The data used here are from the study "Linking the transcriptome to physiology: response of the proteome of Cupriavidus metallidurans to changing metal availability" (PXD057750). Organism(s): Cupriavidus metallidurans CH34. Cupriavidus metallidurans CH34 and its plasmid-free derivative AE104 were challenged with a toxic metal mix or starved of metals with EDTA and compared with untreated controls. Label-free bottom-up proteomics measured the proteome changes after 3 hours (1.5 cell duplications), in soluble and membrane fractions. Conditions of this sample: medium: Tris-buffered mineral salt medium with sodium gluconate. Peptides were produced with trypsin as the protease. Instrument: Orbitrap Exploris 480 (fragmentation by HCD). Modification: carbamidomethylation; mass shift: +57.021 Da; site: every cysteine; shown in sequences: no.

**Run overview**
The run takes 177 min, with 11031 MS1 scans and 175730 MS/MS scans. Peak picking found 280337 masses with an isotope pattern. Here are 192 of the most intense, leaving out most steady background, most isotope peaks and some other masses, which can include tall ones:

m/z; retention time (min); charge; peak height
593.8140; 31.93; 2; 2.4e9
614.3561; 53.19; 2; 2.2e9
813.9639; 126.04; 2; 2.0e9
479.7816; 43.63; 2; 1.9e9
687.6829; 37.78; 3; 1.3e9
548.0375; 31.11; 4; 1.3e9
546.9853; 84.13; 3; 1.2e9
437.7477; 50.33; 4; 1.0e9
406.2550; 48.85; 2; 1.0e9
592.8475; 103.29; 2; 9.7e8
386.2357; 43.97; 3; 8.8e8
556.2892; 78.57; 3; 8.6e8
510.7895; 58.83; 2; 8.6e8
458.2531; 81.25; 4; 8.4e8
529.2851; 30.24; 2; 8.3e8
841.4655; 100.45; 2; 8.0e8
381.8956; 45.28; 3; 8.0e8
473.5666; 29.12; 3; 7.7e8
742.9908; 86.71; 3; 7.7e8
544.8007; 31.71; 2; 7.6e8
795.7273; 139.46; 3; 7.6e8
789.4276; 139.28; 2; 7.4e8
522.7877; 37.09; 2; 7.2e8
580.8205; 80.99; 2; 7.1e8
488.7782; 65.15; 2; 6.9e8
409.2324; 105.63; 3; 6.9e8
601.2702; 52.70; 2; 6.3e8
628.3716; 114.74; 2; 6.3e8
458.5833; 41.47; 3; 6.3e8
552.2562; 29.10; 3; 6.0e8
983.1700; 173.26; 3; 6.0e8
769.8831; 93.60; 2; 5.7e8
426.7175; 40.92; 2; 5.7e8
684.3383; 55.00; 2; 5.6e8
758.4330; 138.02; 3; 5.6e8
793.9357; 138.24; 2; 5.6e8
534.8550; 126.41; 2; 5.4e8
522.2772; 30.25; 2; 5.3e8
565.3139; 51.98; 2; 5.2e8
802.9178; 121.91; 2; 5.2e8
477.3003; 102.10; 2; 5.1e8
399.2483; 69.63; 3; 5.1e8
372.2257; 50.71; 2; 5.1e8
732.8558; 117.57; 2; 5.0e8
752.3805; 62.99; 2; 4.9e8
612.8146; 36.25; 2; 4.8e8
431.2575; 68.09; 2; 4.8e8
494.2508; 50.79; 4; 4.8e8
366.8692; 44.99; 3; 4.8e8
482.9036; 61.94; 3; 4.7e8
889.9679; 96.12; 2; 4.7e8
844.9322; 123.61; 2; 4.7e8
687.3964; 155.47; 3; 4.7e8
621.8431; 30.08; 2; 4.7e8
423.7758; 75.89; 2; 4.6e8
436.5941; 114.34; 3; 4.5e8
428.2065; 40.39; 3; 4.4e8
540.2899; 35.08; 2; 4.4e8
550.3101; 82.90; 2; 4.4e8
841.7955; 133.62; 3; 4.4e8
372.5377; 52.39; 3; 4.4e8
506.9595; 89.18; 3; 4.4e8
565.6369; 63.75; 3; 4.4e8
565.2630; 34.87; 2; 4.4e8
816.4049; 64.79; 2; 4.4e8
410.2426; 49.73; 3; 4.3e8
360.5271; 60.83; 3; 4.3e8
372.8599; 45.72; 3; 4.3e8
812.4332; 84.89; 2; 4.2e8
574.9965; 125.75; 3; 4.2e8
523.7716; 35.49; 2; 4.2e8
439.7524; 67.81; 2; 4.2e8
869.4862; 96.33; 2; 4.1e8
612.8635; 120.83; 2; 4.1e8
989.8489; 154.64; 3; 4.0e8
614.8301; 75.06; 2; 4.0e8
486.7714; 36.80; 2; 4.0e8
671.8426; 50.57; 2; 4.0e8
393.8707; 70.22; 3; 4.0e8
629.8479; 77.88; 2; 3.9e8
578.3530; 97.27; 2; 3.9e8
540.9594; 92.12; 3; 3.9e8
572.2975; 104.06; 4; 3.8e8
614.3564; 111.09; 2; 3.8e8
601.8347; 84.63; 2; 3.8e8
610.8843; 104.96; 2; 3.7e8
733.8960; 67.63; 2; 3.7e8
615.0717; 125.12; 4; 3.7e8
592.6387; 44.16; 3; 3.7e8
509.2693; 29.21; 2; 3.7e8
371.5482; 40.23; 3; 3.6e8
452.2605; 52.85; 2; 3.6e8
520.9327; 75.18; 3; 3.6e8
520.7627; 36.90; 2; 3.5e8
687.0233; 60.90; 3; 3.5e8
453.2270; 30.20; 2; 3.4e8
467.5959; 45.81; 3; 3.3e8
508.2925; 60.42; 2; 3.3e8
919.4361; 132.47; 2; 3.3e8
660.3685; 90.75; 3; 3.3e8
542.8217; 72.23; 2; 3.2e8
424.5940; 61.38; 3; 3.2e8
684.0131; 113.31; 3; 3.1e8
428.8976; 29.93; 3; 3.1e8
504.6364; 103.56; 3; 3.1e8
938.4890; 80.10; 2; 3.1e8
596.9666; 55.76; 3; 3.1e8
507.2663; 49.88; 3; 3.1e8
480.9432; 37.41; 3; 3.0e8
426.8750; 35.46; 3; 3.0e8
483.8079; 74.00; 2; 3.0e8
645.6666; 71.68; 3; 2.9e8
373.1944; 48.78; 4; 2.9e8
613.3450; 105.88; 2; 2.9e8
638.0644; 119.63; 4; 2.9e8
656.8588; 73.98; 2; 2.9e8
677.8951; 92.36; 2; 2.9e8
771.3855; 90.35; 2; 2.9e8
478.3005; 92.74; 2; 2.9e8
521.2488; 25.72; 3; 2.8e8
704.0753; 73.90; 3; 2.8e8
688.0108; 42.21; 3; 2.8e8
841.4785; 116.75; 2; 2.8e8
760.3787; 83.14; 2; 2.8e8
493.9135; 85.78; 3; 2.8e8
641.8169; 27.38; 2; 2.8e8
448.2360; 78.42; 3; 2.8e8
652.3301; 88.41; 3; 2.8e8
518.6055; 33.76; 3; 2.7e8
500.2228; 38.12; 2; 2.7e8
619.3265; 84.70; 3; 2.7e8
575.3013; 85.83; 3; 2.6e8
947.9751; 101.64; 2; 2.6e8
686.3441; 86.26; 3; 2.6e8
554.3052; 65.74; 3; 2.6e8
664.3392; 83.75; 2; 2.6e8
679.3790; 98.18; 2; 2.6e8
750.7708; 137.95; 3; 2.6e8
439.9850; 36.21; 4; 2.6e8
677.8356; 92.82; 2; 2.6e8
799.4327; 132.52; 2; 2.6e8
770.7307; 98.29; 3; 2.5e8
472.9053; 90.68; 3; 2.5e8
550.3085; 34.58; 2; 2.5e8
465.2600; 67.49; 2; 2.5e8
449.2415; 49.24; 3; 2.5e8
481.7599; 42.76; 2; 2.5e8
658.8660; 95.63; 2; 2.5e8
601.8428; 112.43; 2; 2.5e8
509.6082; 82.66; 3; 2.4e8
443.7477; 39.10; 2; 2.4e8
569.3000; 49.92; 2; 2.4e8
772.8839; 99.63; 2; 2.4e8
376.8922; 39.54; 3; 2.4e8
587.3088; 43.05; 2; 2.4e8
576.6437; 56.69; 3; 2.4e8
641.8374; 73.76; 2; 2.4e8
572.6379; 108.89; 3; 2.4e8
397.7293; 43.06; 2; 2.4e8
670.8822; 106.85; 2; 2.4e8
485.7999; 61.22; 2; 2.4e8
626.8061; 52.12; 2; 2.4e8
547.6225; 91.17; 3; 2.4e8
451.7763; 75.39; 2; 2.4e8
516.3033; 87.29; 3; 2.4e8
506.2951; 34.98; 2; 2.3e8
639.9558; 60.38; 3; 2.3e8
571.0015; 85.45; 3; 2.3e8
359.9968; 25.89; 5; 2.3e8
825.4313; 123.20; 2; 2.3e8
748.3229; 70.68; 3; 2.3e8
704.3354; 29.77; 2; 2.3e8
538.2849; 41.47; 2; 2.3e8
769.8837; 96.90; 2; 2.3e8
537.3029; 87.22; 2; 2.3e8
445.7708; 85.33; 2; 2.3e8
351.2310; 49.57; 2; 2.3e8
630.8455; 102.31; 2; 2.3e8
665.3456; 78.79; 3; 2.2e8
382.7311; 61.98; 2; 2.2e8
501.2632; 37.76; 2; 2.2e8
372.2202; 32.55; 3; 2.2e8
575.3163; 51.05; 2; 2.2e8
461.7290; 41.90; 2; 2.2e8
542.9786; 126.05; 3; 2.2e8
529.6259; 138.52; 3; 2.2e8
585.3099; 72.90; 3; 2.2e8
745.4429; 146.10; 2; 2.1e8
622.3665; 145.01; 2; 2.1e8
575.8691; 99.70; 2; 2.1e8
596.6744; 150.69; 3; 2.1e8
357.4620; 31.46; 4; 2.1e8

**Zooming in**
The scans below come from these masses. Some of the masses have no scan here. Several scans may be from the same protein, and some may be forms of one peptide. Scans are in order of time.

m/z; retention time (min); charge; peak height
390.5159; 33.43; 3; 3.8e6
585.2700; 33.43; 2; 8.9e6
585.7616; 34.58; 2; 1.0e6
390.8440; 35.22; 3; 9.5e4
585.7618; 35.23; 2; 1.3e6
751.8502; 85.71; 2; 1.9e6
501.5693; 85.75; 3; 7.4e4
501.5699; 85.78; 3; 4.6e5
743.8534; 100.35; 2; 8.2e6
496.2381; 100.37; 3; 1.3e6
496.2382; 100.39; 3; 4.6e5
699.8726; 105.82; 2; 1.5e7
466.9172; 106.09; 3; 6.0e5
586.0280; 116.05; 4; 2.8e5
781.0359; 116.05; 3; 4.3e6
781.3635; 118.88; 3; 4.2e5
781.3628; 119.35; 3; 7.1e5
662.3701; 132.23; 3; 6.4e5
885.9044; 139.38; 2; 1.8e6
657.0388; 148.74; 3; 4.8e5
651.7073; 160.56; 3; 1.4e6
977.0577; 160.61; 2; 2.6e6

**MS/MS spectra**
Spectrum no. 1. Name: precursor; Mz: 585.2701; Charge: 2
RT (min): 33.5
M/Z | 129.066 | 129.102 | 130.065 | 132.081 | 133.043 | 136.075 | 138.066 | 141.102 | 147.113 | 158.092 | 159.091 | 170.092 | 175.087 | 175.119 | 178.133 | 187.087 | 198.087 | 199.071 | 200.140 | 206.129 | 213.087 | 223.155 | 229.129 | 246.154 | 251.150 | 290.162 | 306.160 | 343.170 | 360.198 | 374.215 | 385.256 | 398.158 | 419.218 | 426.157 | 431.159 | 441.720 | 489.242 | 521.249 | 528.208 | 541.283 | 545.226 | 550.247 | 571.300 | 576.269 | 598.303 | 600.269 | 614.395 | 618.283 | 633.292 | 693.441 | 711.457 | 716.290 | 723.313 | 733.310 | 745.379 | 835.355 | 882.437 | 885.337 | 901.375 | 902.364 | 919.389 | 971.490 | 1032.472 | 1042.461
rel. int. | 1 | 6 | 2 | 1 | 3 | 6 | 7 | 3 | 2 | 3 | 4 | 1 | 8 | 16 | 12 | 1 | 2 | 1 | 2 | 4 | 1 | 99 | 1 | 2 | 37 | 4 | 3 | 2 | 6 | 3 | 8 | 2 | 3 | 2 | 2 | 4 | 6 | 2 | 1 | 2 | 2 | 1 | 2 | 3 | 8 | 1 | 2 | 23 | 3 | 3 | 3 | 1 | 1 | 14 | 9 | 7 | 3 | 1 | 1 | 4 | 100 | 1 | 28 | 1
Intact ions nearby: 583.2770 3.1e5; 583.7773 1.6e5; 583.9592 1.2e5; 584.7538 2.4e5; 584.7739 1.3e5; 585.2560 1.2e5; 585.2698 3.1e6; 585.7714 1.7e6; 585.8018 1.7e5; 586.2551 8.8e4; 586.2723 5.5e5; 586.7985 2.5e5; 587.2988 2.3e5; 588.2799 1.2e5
What it could be:
- HIWDEENAR (confidence 0.99)
Source protein: Acyl-CoA dehydrogenase (Rmet_0944, Q1LPU6)
Peak labels:
- y1 +R, 175.12
- y2 +A, 246.15
- y3 +N, 360.20
- y4 +E, 489.24
- y5 +E, 618.28
- y6 +D, 733.31
- y7 +W, 919.39
- y8 +I, 1032.47
- b2 +HI, 251.15
- y1-NH3, 158.09
- y2-NH3, 229.13
- y3-NH3, 343.17
- y5-H2O, 600.27
- y6-NH3, 716.29
- y7-H2O, 901.38
- y7-NH3, 902.36
- b3-H2O, 419.22
- a2, 223.16
- p-H2O++, 576.27
- internal-WDE, 431.16
- immonium W, 159.09

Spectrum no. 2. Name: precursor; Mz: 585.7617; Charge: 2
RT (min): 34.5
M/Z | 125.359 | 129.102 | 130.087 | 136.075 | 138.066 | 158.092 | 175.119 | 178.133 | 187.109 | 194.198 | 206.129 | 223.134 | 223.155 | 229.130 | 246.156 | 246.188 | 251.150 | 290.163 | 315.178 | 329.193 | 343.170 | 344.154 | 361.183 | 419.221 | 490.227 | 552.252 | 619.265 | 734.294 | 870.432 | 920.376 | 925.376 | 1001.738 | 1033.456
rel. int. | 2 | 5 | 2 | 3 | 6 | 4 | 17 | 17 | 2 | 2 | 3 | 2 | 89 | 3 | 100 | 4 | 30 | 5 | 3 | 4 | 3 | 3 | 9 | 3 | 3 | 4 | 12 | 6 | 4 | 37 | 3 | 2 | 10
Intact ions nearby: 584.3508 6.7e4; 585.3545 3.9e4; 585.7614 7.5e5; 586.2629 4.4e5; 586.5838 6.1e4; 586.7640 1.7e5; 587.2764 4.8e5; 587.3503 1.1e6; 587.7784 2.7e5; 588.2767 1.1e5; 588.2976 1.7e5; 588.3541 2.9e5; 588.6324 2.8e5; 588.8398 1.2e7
Compared with scan 1, the neutral mass is about 0.98 Da heavier. The peaks in common include scan 1's b2, y1 and y2. Moved by the same mass: that scan's y3 to 361.18, y4 to 490.23, y5 to 619.27, y6 to 734.29, y7 to 920.38.
What it could be:
- HIWDEEN[Deamidated]AR (confidence 0.99)
Source protein: Acyl-CoA dehydrogenase (Rmet_0944, Q1LPU6)
Peak labels:
- y1 +R, 175.12
- y2 +A, 246.16
- y3 +N[Deamidated], 361.18
- y4 +E, 490.23
- y5 +E, 619.27
- y6 +D, 734.29
- y7 +W, 920.38
- y8 +I, 1033.46
- b2 +HI, 251.15
- b4 +WD, 552.25
- b7 +EEN[Deamidated], 925.38
- y1-NH3, 158.09
- y2-NH3, 229.13
- y3-H2O, 343.17
- y3-NH3, 344.15
- b3-H2O, 419.22
- a2, 223.16

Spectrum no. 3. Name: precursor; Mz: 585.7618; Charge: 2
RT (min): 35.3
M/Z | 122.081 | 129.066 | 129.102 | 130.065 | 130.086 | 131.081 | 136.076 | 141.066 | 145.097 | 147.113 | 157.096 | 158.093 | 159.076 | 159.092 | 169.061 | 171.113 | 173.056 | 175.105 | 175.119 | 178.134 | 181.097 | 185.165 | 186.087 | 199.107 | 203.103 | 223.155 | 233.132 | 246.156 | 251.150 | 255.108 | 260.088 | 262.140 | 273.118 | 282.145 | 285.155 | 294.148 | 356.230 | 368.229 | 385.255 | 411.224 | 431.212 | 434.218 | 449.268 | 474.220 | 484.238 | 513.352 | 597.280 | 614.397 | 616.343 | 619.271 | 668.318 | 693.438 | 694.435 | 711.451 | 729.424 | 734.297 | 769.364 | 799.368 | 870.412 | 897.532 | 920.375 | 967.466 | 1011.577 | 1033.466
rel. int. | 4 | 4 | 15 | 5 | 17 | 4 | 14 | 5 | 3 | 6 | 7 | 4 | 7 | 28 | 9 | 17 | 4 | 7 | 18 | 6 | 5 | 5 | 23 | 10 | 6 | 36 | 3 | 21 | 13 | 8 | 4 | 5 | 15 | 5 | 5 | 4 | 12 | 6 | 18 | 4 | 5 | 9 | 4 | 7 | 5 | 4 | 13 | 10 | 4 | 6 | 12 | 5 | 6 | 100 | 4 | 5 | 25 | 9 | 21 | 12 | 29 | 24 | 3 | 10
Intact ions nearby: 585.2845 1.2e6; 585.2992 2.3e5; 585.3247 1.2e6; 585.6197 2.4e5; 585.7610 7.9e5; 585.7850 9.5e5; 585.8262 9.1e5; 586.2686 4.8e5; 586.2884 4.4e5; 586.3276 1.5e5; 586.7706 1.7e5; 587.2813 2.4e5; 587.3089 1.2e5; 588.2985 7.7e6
The same precursor as scan 2. Recurring here: scan 2's b2, y1, y2, y5, y6, y7 and y8.
What it could be:
- HIWDEEN[Deamidated]AR (confidence 0.95)
Source protein: Acyl-CoA dehydrogenase (Rmet_0944, Q1LPU6)
Peak labels:
- y1 +R, 175.12
- y2 +A, 246.16
- y5 +EEN[Deamidated], 619.27
- y6 +D, 734.30
- y7 +W, 920.38
- y8 +I, 1033.47
- b2 +HI, 251.15
- y1-NH3, 158.09
- a2, 223.16
- immonium W, 159.09

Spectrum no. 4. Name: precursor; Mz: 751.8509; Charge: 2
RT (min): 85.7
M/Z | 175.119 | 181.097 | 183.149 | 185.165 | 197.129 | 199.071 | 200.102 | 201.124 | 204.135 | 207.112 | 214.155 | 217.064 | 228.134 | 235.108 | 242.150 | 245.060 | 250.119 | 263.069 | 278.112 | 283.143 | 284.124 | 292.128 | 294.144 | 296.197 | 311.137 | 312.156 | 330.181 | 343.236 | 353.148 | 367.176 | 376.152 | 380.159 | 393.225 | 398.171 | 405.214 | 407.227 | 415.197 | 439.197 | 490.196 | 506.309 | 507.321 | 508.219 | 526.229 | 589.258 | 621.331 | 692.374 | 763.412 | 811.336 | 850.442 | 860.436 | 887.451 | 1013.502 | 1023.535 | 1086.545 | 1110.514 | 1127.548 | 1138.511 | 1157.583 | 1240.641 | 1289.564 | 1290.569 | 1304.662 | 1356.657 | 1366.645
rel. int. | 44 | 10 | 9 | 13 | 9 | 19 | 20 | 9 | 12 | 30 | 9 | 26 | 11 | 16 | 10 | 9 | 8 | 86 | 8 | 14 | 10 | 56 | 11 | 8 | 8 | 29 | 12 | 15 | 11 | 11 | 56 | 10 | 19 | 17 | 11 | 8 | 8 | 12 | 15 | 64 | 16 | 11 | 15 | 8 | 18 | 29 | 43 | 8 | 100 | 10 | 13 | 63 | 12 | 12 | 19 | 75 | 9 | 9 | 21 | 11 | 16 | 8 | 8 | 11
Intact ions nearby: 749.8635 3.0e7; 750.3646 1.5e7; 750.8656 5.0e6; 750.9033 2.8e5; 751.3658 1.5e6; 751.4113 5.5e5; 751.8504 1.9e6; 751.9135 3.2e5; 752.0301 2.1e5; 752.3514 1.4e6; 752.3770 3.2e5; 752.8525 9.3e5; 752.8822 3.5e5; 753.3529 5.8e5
What it could be:
- M[Oxidation]DLNYSAADIAFR (confidence 0.99)
Source protein: Acyl-CoA dehydrogenase (Rmet_0944, Q1LPU6)
Peak labels:
- y1 +R, 175.12
- y3 +AF, 393.23
- y4 +I, 506.31
- y5 +D, 621.33
- y6 +A, 692.37
- y7 +A, 763.41
- y8 +S, 850.44
- y9 +Y, 1013.50
- y10 +N, 1127.55
- y11 +L, 1240.64
- b2 +M[Oxidation]D, 263.07
- b3 +L, 376.15
- b4 +N, 490.20
- b7 +YSA, 811.34
- y10-NH3, 1110.51
- b2-CH4SO, 199.07
- b2-H2O, 245.06
- b3-CH4SO, 312.16
- b5-CH4SO, 589.26
- internal-LN, 228.13
- internal-NY-CO, 250.12
- internal-NY, 278.11
Probably mixed in: AQFAAQGCPVWLR/2 at m/z 752.38, with b2 200.10, y7 887.45, y9 1086.55, y10 1157.58, y11 1304.66

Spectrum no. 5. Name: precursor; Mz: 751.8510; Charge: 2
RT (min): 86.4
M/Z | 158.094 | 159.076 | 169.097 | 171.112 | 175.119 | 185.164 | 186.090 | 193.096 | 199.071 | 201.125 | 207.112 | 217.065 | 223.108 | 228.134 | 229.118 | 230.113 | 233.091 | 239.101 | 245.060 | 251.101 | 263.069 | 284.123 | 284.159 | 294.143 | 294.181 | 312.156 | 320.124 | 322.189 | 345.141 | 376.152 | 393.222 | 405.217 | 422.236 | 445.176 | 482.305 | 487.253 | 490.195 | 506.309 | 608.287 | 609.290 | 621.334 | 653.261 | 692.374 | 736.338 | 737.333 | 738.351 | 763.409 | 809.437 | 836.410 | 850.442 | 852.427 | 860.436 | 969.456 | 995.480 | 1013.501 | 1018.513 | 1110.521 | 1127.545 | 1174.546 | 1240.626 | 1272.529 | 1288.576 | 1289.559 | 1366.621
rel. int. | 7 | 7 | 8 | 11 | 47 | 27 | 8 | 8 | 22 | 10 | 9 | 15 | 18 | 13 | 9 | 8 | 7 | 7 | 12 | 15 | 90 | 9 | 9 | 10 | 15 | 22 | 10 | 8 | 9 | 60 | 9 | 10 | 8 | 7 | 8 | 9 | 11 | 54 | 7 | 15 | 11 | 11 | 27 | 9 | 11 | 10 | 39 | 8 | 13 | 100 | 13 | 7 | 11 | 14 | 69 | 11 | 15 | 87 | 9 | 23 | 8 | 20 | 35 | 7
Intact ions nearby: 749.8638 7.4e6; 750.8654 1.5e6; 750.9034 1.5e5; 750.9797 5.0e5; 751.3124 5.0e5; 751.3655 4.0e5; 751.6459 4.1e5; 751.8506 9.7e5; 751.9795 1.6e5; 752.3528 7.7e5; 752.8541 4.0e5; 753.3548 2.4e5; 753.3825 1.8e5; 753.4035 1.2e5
Same precursor as scan 4. The peaks in common include scan 4's y4, y5, y6, y7, y8, y9, y10 and y11.
What it could be:
- M[Oxidation]DLNYSAADIAFR (confidence 0.99)
Source protein: Acyl-CoA dehydrogenase (Rmet_0944, Q1LPU6)
Peak labels:
- y1 +R, 175.12
- y2 +F, 322.19
- y3 +A, 393.22
- y4 +I, 506.31
- y5 +D, 621.33
- y6 +A, 692.37
- y7 +A, 763.41
- y8 +S, 850.44
- y9 +Y, 1013.50
- y10 +N, 1127.55
- y11 +L, 1240.63
- b2 +M[Oxidation]D, 263.07
- b3 +L, 376.15
- b4 +N, 490.20
- b5 +Y, 653.26
- y1-NH3, 158.09
- y9-H2O, 995.48
- y10-NH3, 1110.52
- b2-CH4SO, 199.07
- b2-H2O, 245.06
- b3-CH4SO, 312.16
- internal-SA, 159.08
- internal-DL-CO, 201.13
- internal-YS-CO, 223.11
- internal-LN, 228.13
- internal-DL, 229.12
- internal-SAA, 230.11
- internal-YS-H2O, 233.09
- internal-YS, 251.10
- internal-SAAD, 345.14

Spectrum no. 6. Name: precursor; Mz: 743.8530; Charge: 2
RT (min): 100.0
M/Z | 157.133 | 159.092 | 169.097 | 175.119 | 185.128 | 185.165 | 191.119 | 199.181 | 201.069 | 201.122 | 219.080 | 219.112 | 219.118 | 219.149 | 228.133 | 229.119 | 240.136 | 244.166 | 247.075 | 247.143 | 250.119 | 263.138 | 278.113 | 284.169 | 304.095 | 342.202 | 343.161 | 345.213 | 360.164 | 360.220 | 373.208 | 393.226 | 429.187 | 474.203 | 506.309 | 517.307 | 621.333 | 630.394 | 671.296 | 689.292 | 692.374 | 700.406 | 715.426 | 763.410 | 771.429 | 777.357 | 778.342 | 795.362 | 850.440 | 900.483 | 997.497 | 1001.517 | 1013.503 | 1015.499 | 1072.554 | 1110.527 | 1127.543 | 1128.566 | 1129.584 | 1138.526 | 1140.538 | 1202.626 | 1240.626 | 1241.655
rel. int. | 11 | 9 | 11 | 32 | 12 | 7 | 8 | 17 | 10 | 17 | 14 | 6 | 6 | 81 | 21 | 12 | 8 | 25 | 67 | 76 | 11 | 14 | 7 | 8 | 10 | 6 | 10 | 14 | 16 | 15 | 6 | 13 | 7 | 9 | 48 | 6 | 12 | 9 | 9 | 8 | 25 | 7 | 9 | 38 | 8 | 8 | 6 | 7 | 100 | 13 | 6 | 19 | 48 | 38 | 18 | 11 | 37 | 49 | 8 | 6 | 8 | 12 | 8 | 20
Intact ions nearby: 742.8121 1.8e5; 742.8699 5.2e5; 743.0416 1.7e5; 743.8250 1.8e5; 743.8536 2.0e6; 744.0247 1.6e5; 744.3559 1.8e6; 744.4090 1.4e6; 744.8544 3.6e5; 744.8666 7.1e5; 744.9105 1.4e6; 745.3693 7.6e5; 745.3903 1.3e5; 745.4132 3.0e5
Against scan 4, the neutral mass is about 16.00 Da lighter. Shared peaks include that scan's y4, y5, y6, y7, y8, y9, y10 and y11. Shifted by that mass: scan 4's b2 to 247.08, b3 to 360.16, b4 to 474.20.
What it could be:
- MDLNYSAADIAFR (confidence 0.99)
Source protein: Acyl-CoA dehydrogenase (Rmet_0944, Q1LPU6)
Peak labels:
- y1 +R, 175.12
- y3 +AF, 393.23
- y4 +I, 506.31
- y5 +D, 621.33
- y6 +A, 692.37
- y7 +A, 763.41
- y8 +S, 850.44
- y9 +Y, 1013.50
- y10 +N, 1127.54
- y11 +L, 1240.63
- b2 +MD, 247.08
- b3 +L, 360.16
- b4 +N, 474.20
- y7-H2O++, 373.21
- y10-NH3, 1110.53
- a2, 219.08
- internal-IA-CO, 157.13
- internal-IA, 185.13
- internal-AF-CO, 191.12
- internal-DL-CO, 201.12
- internal-AF, 219.11
- internal-LN, 228.13
- internal-DL, 229.12
- internal-NY-CO, 250.12
- internal-NY, 278.11
- internal-DLN, 343.16

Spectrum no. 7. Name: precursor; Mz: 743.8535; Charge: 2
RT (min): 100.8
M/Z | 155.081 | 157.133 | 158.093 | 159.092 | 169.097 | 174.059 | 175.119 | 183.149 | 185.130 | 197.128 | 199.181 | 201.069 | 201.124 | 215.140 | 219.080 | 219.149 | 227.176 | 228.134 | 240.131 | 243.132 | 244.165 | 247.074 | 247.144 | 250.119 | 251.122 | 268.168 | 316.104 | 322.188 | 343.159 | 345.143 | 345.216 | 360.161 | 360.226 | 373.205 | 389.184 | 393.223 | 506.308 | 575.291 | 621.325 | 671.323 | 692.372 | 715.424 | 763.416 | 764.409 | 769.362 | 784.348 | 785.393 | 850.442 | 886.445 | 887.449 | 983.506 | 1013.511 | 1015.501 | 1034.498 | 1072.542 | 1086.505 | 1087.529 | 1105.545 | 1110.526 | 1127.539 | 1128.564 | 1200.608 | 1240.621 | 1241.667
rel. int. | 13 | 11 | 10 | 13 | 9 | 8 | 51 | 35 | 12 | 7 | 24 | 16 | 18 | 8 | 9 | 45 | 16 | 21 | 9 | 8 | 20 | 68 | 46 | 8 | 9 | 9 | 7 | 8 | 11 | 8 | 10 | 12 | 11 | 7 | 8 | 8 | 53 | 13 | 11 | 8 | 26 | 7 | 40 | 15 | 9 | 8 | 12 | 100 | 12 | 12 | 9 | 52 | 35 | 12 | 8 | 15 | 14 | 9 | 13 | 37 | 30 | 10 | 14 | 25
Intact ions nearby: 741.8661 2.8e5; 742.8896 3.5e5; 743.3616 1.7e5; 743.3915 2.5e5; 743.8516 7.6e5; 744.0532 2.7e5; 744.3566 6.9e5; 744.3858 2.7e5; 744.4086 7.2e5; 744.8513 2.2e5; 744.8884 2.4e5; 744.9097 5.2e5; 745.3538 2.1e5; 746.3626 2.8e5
The same precursor as scan 6. The peaks in common include that scan's y4, y5, y6, y7, y8, y9, y10 and y11.
What it could be:
- MDLNYSAADIAFR (confidence 0.99)
Source protein: Acyl-CoA dehydrogenase (Rmet_0944, Q1LPU6)
Peak labels:
- y1 +R, 175.12
- y2 +F, 322.19
- y3 +A, 393.22
- y4 +I, 506.31
- y5 +D, 621.33
- y6 +A, 692.37
- y7 +A, 763.42
- y8 +S, 850.44
- y9 +Y, 1013.51
- y10 +N, 1127.54
- y11 +L, 1240.62
- b2 +MD, 247.07
- b3 +L, 360.16
- y1-NH3, 158.09
- y7-H2O++, 373.21
- y10-NH3, 1110.53
- a2, 219.08
- internal-IA-CO, 157.13
- internal-IA, 185.13
- internal-LN, 228.13
- internal-DLN, 343.16
- internal-SAAD, 345.14

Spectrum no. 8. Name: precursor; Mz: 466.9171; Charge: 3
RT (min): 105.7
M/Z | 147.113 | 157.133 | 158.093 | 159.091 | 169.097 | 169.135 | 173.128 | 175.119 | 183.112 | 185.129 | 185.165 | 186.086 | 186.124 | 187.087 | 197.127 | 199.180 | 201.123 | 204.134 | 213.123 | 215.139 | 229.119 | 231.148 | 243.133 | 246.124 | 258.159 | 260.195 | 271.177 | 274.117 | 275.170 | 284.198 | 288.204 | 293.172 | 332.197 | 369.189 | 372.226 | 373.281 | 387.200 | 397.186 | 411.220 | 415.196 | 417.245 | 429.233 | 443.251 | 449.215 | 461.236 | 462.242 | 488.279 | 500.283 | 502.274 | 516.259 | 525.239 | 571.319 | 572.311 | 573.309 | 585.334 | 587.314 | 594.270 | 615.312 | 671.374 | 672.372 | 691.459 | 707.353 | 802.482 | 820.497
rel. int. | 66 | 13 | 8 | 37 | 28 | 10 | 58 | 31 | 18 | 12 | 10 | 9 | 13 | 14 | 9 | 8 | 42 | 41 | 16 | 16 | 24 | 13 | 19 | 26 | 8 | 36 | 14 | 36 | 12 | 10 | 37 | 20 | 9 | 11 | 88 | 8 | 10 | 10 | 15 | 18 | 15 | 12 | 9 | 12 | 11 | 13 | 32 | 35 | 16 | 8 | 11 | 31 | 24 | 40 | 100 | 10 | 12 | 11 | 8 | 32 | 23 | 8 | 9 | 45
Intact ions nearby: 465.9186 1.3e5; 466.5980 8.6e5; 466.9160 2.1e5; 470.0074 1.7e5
What it could be:
- SWLEANLPAEIR (confidence 0.99)
Source protein: Acyl-CoA dehydrogenase (Rmet_0944, Q1LPU6)
Peak labels:
- y1 +R, 175.12
- y2 +I, 288.20
- y3 +E, 417.25
- y4 +A, 488.28
- y5 +P, 585.33
- y5++, 293.17
- b2 +SW, 274.12
- b3 +L, 387.20
- y1-NH3, 158.09
- y2-NH3, 271.18
- b3-H2O, 369.19
- a2, 246.12
- p-NH3+++, 461.24
- internal-LPAE, 411.22
- immonium W, 159.09

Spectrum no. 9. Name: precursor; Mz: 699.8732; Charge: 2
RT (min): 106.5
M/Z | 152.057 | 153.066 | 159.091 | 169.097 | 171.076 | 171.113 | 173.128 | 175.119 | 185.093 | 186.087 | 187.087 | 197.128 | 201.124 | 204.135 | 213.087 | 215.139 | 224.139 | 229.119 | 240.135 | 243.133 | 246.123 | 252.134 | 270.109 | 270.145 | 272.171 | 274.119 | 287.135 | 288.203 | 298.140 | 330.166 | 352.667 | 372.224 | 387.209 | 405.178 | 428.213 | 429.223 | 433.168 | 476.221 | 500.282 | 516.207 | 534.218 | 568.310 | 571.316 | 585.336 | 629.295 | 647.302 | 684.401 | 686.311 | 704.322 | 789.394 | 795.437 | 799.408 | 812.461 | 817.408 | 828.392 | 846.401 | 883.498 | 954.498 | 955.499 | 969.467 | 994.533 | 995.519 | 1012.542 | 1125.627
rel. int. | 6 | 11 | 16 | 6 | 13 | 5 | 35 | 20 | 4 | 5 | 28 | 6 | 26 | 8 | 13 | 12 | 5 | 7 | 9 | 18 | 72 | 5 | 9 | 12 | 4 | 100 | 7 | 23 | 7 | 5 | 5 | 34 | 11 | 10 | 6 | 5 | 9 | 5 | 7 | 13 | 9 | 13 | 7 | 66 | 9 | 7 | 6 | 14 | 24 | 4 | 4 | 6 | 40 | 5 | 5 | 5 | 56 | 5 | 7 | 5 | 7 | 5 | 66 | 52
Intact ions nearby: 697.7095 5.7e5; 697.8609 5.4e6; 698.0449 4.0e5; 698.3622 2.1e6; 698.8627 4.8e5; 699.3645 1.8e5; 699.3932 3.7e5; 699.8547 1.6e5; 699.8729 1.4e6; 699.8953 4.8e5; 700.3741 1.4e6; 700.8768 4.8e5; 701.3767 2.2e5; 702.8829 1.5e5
Same neutral mass as scan 8, in a different charge state. Recurring here: that scan's b2, y1, y2 and y5.
What it could be:
- SWLEANLPAEIR (confidence 0.99)
Source protein: Acyl-CoA dehydrogenase (Rmet_0944, Q1LPU6)
Peak labels:
- y1 +R, 175.12
- y2 +I, 288.20
- y5 +PAE, 585.34
- y7 +NL, 812.46
- y8 +A, 883.50
- y9 +E, 1012.54
- y10 +L, 1125.63
- b2 +SW, 274.12
- y5-NH3, 568.31
- y7-NH3, 795.44
- y9-H2O, 994.53
- y9-NH3, 995.52
- a2, 246.12
- internal-PA, 169.10
- internal-AN, 186.09
- internal-LE-CO, 215.14
- internal-LE, 243.13
- internal-PAE, 298.14
- internal-LEAN, 428.21
- immonium W, 159.09

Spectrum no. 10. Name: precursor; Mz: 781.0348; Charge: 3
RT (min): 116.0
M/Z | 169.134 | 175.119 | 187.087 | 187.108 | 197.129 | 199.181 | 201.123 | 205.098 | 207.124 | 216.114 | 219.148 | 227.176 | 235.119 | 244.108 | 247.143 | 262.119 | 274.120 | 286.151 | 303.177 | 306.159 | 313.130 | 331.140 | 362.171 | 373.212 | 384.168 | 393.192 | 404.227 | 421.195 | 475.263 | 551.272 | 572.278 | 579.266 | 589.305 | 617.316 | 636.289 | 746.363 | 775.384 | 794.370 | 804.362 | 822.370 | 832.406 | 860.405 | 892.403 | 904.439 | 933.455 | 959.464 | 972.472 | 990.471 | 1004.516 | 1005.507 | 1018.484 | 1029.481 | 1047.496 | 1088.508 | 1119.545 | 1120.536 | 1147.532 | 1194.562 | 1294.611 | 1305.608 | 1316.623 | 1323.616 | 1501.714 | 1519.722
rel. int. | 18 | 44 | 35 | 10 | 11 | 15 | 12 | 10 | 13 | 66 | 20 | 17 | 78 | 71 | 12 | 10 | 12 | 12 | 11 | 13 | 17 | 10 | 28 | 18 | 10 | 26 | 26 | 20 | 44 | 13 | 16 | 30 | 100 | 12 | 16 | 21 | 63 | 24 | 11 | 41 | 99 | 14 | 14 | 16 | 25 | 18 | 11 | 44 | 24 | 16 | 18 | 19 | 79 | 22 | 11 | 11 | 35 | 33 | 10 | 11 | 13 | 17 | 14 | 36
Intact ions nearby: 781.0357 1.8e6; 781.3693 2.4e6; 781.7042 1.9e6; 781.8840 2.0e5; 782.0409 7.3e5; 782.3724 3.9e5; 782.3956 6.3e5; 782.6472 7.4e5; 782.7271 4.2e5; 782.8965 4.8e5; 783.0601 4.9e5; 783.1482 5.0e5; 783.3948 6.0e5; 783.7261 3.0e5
What it could be:
- GWSAPHWPVEFGGTGWNATQR (confidence 0.99)
Source protein: Acyl-CoA dehydrogenase (Rmet_0944, Q1LPU6)
Peak labels:
- y1 +R, 175.12
- y2 +Q, 303.18
- y3 +T, 404.23
- y4 +A, 475.26
- y5 +N, 589.31
- y6 +W, 775.38
- y7 +G, 832.41
- y8 +T, 933.46
- y9 +G, 990.47
- y10 +G, 1047.50
- y11 +F, 1194.56
- y12 +E, 1323.62
- y14 +PV, 1519.72
- b2 +GW, 244.11
- b3 +S, 331.14
- b6 +APH, 636.29
- b7 +W, 822.37
- b9 +PV, 1018.48
- b10 +E, 1147.53
- b11 +F, 1294.61
- y2-NH3, 286.15
- y5-NH3, 572.28
- y9-H2O, 972.47
- y10-H2O, 1029.48
- y12-H2O, 1305.61
- y14-H2O, 1501.71
- b3-H2O, 313.13
- b4-H2O, 384.17
- b7-H2O, 804.36
- a2, 216.11
- a7, 794.37
- internal-PV-CO, 169.13
- internal-PV, 197.13
- internal-FG, 205.10
- internal-PH-CO, 207.12
- internal-PH, 235.12
- internal-FGG, 262.12
- internal-WS, 274.12
- internal-PHW, 421.20
- internal-PHWPV, 617.32
- internal-PHWPVE, 746.36

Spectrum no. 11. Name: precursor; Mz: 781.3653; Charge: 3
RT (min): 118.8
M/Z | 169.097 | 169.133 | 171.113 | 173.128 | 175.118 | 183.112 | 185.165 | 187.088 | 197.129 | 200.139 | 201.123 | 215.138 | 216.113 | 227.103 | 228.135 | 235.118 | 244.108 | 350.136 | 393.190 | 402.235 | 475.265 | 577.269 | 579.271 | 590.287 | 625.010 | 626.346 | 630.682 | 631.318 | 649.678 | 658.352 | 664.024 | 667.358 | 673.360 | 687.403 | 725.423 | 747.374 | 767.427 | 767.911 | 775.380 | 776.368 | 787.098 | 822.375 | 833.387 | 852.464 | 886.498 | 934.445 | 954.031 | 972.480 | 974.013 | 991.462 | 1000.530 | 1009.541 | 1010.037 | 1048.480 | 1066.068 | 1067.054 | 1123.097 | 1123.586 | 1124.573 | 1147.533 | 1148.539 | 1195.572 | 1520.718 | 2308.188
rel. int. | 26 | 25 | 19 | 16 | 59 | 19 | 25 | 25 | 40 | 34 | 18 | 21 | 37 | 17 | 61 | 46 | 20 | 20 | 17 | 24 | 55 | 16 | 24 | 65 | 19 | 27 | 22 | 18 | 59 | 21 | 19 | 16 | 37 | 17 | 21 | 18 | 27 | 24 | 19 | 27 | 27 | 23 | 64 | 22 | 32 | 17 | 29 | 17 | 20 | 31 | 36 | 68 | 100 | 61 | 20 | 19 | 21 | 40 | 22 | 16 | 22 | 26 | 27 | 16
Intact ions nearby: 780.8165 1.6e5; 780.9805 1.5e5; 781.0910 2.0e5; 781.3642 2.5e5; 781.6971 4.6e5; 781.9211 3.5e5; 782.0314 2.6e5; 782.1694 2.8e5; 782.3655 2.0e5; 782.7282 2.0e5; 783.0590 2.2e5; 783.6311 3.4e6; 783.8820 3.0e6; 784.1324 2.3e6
Relative to scan 10, this peptide measures about 0.99 Da heavier. Recurring here: that scan's b2, b7, b10, y1 and y4. Moved by the same mass: that scan's y5 to 590.29, y6 to 776.37, y7 to 833.39, y8 to 934.45, y9 to 991.46.
What it could be:
- GWSAPHWPVEFGGTGWN[Deamidated]ATQR (confidence 0.98)
Source protein: Acyl-CoA dehydrogenase (Rmet_0944, Q1LPU6)
Peak labels:
- y1 +R, 175.12
- y4 +ATQ, 475.27
- y5 +N[Deamidated], 590.29
- y6 +W, 776.37
- y7 +G, 833.39
- y8 +T, 934.45
- y9 +G, 991.46
- y10 +G, 1048.48
- y11 +F, 1195.57
- y14 +PVE, 1520.72
- b2 +GW, 244.11
- b7, 822.38
- b10 +PVE, 1147.53
- a2, 216.11
- internal-SAPH, 393.19
- b10 M+1, 1148.54

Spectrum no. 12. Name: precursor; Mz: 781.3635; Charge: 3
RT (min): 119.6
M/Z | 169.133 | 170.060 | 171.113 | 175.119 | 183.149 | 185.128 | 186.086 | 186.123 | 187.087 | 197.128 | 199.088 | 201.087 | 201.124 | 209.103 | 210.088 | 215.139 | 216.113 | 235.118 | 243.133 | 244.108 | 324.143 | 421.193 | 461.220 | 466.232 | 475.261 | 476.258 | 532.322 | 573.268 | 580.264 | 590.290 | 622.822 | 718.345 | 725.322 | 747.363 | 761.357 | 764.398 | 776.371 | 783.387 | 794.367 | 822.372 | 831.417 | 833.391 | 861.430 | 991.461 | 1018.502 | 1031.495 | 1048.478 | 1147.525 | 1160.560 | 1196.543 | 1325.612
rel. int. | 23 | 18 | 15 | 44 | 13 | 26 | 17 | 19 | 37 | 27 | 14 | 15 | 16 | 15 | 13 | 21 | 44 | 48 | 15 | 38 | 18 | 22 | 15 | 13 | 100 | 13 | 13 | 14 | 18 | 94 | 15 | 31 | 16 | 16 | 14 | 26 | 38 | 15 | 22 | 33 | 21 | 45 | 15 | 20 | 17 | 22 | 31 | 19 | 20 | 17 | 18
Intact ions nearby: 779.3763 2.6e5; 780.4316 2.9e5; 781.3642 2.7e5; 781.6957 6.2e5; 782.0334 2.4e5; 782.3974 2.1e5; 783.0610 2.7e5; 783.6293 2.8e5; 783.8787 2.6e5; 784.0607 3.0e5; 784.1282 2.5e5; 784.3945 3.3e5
Same precursor as scan 11. Recurring here: scan 11's b10, y1, y4, y5, y6, y7, y9 and y10.
What it could be:
- GWSAPHWPVEFGGTGWN[Deamidated]ATQR (confidence 0.98)
Source protein: Acyl-CoA dehydrogenase (Rmet_0944, Q1LPU6)
Peak labels:
- y1 +R, 175.12
- y4 +ATQ, 475.26
- y5 +N[Deamidated], 590.29
- y6 +W, 776.37
- y7 +G, 833.39
- y9 +GT, 991.46
- y10 +G, 1048.48
- b2 +GW, 244.11
- b7, 822.37
- b9 +PV, 1018.50
- b10 +E, 1147.53
- y5-NH3, 573.27
- a2, 216.11
- internal-PV-CO, 169.13
- internal-PV, 197.13
- internal-PH, 235.12
- internal-HW, 324.14

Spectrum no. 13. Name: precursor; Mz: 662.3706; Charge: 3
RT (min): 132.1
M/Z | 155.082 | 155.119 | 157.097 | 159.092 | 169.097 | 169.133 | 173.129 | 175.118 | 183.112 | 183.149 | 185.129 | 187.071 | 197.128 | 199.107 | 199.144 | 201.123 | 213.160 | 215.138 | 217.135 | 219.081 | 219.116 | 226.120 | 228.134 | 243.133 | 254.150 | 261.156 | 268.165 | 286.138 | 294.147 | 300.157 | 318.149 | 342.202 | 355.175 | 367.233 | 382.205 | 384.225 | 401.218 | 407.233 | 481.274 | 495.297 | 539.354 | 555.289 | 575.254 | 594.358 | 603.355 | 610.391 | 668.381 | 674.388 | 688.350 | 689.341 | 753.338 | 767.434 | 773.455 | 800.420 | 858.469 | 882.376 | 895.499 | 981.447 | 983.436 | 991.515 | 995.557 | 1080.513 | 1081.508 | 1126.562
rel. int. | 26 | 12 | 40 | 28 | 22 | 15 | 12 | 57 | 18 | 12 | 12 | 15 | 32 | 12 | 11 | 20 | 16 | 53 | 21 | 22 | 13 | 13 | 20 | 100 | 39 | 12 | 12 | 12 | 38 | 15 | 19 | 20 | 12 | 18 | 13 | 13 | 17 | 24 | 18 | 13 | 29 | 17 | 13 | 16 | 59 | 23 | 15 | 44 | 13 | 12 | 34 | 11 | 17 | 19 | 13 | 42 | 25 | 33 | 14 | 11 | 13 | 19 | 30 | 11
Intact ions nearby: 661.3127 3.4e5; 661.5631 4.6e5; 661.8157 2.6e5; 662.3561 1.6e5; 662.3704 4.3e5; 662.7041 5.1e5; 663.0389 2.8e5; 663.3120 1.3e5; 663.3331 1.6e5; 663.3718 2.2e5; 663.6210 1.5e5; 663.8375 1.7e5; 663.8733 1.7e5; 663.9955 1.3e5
What it could be:
- VGAPGVLPFGVAM[Oxidation]VAPVIM[Oxidation]K (confidence 0.99)
Source protein: Acyl-CoA dehydrogenase (Rmet_0944, Q1LPU6)
Peak labels:
- y2 +M[Oxidation]K, 294.15
- y3 +I, 407.23
- y5 +PV, 603.36
- y6 +A, 674.39
- y7 +V, 773.46
- y9 +AM[Oxidation], 991.52
- b2 +VG, 157.10
- b3 +A, 228.13
- b5 +PG, 382.21
- b6 +V, 481.27
- b7 +L, 594.36
- b10 +PFG, 895.50
- y5-CH4SO, 539.35
- y6-CH4SO, 610.39
- internal-GAP, 226.12
- internal-PGV, 254.15
- internal-VAP, 268.17
- internal-VAM[Oxidation], 318.15
- internal-PGVL, 367.23
- internal-PFGV, 401.22

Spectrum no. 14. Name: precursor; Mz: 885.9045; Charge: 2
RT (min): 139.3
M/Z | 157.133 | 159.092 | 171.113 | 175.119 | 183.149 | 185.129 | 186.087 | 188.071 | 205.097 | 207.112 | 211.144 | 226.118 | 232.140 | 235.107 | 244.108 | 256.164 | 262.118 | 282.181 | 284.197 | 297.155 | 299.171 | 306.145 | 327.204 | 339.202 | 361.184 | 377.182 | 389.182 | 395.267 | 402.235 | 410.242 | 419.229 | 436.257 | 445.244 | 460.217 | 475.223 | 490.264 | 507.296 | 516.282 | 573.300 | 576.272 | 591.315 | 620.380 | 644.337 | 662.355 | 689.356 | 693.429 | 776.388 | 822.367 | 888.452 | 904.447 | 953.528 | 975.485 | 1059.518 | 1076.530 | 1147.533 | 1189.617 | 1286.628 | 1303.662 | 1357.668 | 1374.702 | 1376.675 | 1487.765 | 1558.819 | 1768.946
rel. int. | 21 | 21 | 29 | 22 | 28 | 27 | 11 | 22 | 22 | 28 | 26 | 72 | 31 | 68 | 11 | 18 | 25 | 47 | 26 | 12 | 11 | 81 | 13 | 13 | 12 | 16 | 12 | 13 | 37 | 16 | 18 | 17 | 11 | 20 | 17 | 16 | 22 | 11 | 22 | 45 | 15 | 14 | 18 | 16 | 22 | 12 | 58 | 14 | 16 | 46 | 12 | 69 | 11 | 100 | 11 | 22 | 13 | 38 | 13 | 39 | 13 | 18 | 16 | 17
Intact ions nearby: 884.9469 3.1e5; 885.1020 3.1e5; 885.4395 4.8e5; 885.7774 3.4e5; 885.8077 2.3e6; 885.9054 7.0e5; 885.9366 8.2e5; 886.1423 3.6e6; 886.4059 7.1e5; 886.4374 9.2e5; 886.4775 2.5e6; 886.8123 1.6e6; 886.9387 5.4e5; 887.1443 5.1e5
Against scan 10, this peptide measures about 570.29 Da lighter. Recurring here: that scan's b2, b7 and b10. Moved by the same mass: scan 10's y6 to 205.10 (y1 here), y7 to 262.12 (y2 here).
What it could be:
- GWSAPHWPVEFGGTGW (confidence 0.85)
Source protein: Acyl-CoA dehydrogenase (Rmet_0944, Q1LPU6)
Peak labels:
- y1 +W, 205.10
- y2 +G, 262.12
- b2 +GW, 244.11
- b7, 822.37
- b8++ +P, 460.22
- b10 +VE, 1147.53
- immonium W, 159.09

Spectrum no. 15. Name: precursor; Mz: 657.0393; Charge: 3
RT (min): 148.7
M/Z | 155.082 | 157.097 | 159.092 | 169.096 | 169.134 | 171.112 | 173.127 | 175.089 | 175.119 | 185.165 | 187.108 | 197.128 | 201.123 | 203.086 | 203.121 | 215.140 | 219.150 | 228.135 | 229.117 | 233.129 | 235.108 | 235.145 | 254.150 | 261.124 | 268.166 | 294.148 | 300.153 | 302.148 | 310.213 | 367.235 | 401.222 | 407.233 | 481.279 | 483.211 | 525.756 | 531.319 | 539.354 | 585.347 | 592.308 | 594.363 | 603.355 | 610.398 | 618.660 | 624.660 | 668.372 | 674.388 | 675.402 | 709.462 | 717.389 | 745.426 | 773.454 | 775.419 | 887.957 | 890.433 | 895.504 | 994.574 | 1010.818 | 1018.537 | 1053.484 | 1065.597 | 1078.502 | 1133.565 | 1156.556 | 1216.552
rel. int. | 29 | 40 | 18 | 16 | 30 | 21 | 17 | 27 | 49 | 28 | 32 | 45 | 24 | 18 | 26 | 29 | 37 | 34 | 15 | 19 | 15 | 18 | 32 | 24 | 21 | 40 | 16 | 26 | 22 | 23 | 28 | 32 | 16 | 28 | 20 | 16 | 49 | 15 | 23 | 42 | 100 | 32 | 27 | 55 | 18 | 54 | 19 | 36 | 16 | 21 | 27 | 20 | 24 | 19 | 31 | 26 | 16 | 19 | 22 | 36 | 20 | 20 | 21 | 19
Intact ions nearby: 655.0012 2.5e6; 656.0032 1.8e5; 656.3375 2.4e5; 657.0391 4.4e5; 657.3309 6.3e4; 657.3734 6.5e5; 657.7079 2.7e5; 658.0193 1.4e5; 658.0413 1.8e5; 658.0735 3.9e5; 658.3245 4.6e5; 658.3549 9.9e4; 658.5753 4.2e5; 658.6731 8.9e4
Relative to scan 13, the neutral mass is about 15.99 Da lighter. Recurring here: scan 13's b6, b7, b10, y2, y3, y5, y6 and y7.
What it could be:
- VGAPGVLPFGVAMVAPVIM[Oxidation]K (confidence 0.99)
Source protein: Acyl-CoA dehydrogenase (Rmet_0944, Q1LPU6)
Peak labels:
- y2 +M[Oxidation]K, 294.15
- y3 +I, 407.23
- y5 +PV, 603.36
- y6 +A, 674.39
- y7 +V, 773.45
- b2 +VG, 157.10
- b3 +A, 228.14
- b6 +PGV, 481.28
- b7 +L, 594.36
- b10 +PFG, 895.50
- b11 +V, 994.57
- y5-CH4SO, 539.35
- y7-CH4SO, 709.46
- internal-PGV, 254.15
- internal-VAP, 268.17
- internal-PFG, 302.15
- internal-VLP, 310.21
- internal-PGVL, 367.24
- internal-PFGV, 401.22

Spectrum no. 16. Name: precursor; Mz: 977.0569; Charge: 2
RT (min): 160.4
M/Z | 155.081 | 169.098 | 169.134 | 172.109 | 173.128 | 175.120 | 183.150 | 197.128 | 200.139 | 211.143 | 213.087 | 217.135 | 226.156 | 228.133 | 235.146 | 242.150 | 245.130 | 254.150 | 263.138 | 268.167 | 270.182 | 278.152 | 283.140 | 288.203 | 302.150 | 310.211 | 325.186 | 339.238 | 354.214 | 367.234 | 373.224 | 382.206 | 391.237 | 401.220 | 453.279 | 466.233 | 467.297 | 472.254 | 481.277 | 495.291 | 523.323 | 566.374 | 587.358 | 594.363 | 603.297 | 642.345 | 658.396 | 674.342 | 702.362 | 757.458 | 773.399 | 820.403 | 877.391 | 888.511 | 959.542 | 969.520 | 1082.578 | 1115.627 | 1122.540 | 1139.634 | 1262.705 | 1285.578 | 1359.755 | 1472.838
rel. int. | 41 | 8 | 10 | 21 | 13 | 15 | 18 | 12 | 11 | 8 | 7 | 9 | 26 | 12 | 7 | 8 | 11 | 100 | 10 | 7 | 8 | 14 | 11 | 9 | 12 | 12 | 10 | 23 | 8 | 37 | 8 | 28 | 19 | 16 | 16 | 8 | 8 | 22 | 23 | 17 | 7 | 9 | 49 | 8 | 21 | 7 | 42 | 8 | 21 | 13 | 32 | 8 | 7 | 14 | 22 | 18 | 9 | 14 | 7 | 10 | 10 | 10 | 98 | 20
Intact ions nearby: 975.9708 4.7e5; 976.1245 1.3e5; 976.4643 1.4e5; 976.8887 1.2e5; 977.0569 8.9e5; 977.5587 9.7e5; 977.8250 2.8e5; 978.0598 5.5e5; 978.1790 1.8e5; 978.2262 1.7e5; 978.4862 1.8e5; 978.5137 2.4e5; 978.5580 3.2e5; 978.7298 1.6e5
Compared with scan 15, the neutral mass is about 16.00 Da lighter. Recurring here: that scan's b3, b6 and b7. Shifted by that mass: scan 15's y2 to 278.15, y3 to 391.24, y5 to 587.36, y6 to 658.40, y7 to 757.46.
What it could be:
- VGAPGVLPFGVAMVAPVIMK (confidence 0.99)
Source protein: Acyl-CoA dehydrogenase (Rmet_0944, Q1LPU6)
Peak labels:
- y2 +MK, 278.15
- y3 +I, 391.24
- y5 +PV, 587.36
- y6 +A, 658.40
- y7 +V, 757.46
- y8 +M, 888.51
- y9 +A, 959.54
- y11 +GV, 1115.63
- y12 +F, 1262.71
- y13 +P, 1359.76
- y14 +L, 1472.84
- b3 +VGA, 228.13
- b4 +P, 325.19
- b5 +G, 382.21
- b6 +V, 481.28
- b7 +L, 594.36
- y3-H2O, 373.22
- a3, 200.14
- a5, 354.21
- a6, 453.28
- internal-PGV, 254.15
- internal-VAP, 268.17
- internal-GVL, 270.18
- internal-GAPG, 283.14
- internal-PFG, 302.15
- internal-VLP, 310.21
- internal-PGVL, 367.23
- internal-PFGV, 401.22
- internal-PFGVA, 472.25
- internal-PFGVAM, 603.30

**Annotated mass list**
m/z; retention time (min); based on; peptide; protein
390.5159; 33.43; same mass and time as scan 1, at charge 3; HIWDEENAR; Acyl-CoA dehydrogenase (Q1LPU6)
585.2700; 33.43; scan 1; HIWDEENAR; Acyl-CoA dehydrogenase (Q1LPU6)
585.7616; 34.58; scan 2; HIWDEEN[Deamidated]AR; Acyl-CoA dehydrogenase (Q1LPU6)
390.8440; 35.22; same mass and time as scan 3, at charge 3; HIWDEEN[Deamidated]AR; Acyl-CoA dehydrogenase (Q1LPU6)
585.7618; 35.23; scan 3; HIWDEEN[Deamidated]AR; Acyl-CoA dehydrogenase (Q1LPU6)
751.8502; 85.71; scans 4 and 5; M[Oxidation]DLNYSAADIAFR; Acyl-CoA dehydrogenase (Q1LPU6)
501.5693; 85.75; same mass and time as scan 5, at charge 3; M[Oxidation]DLNYSAADIAFR; Acyl-CoA dehydrogenase (Q1LPU6)
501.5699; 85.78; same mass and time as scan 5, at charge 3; M[Oxidation]DLNYSAADIAFR; Acyl-CoA dehydrogenase (Q1LPU6)
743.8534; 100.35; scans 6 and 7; MDLNYSAADIAFR; Acyl-CoA dehydrogenase (Q1LPU6)
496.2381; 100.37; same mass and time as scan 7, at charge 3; MDLNYSAADIAFR; Acyl-CoA dehydrogenase (Q1LPU6)
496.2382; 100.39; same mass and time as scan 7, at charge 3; MDLNYSAADIAFR; Acyl-CoA dehydrogenase (Q1LPU6)
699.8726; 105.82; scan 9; SWLEANLPAEIR; Acyl-CoA dehydrogenase (Q1LPU6)
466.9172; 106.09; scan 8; SWLEANLPAEIR; Acyl-CoA dehydrogenase (Q1LPU6)
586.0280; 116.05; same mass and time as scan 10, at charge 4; GWSAPHWPVEFGGTGWNATQR; Acyl-CoA dehydrogenase (Q1LPU6)
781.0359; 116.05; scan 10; GWSAPHWPVEFGGTGWNATQR; Acyl-CoA dehydrogenase (Q1LPU6)
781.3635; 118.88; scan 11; GWSAPHWPVEFGGTGWN[Deamidated]ATQR; Acyl-CoA dehydrogenase (Q1LPU6)
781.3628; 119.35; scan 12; GWSAPHWPVEFGGTGWN[Deamidated]ATQR; Acyl-CoA dehydrogenase (Q1LPU6)
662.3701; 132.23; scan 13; VGAPGVLPFGVAM[Oxidation]VAPVIM[Oxidation]K; Acyl-CoA dehydrogenase (Q1LPU6)
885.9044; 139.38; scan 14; GWSAPHWPVEFGGTGW; Acyl-CoA dehydrogenase (Q1LPU6)
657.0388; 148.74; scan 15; VGAPGVLPFGVAMVAPVIM[Oxidation]K; Acyl-CoA dehydrogenase (Q1LPU6)
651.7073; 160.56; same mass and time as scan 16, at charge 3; VGAPGVLPFGVAMVAPVIMK; Acyl-CoA dehydrogenase (Q1LPU6)
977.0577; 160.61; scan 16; VGAPGVLPFGVAMVAPVIMK; Acyl-CoA dehydrogenase (Q1LPU6)

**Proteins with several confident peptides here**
- Scans 1, 2, 3, 4, 5, 6, 7, 8, 9, 10, 11, 12, 13, 14, 15 and 16: 6 peptides of Acyl-CoA dehydrogenase (Rmet_0944, Q1LPU6). These scans cover residues 1-13, 18-29 and 54-103 of its 400 residues.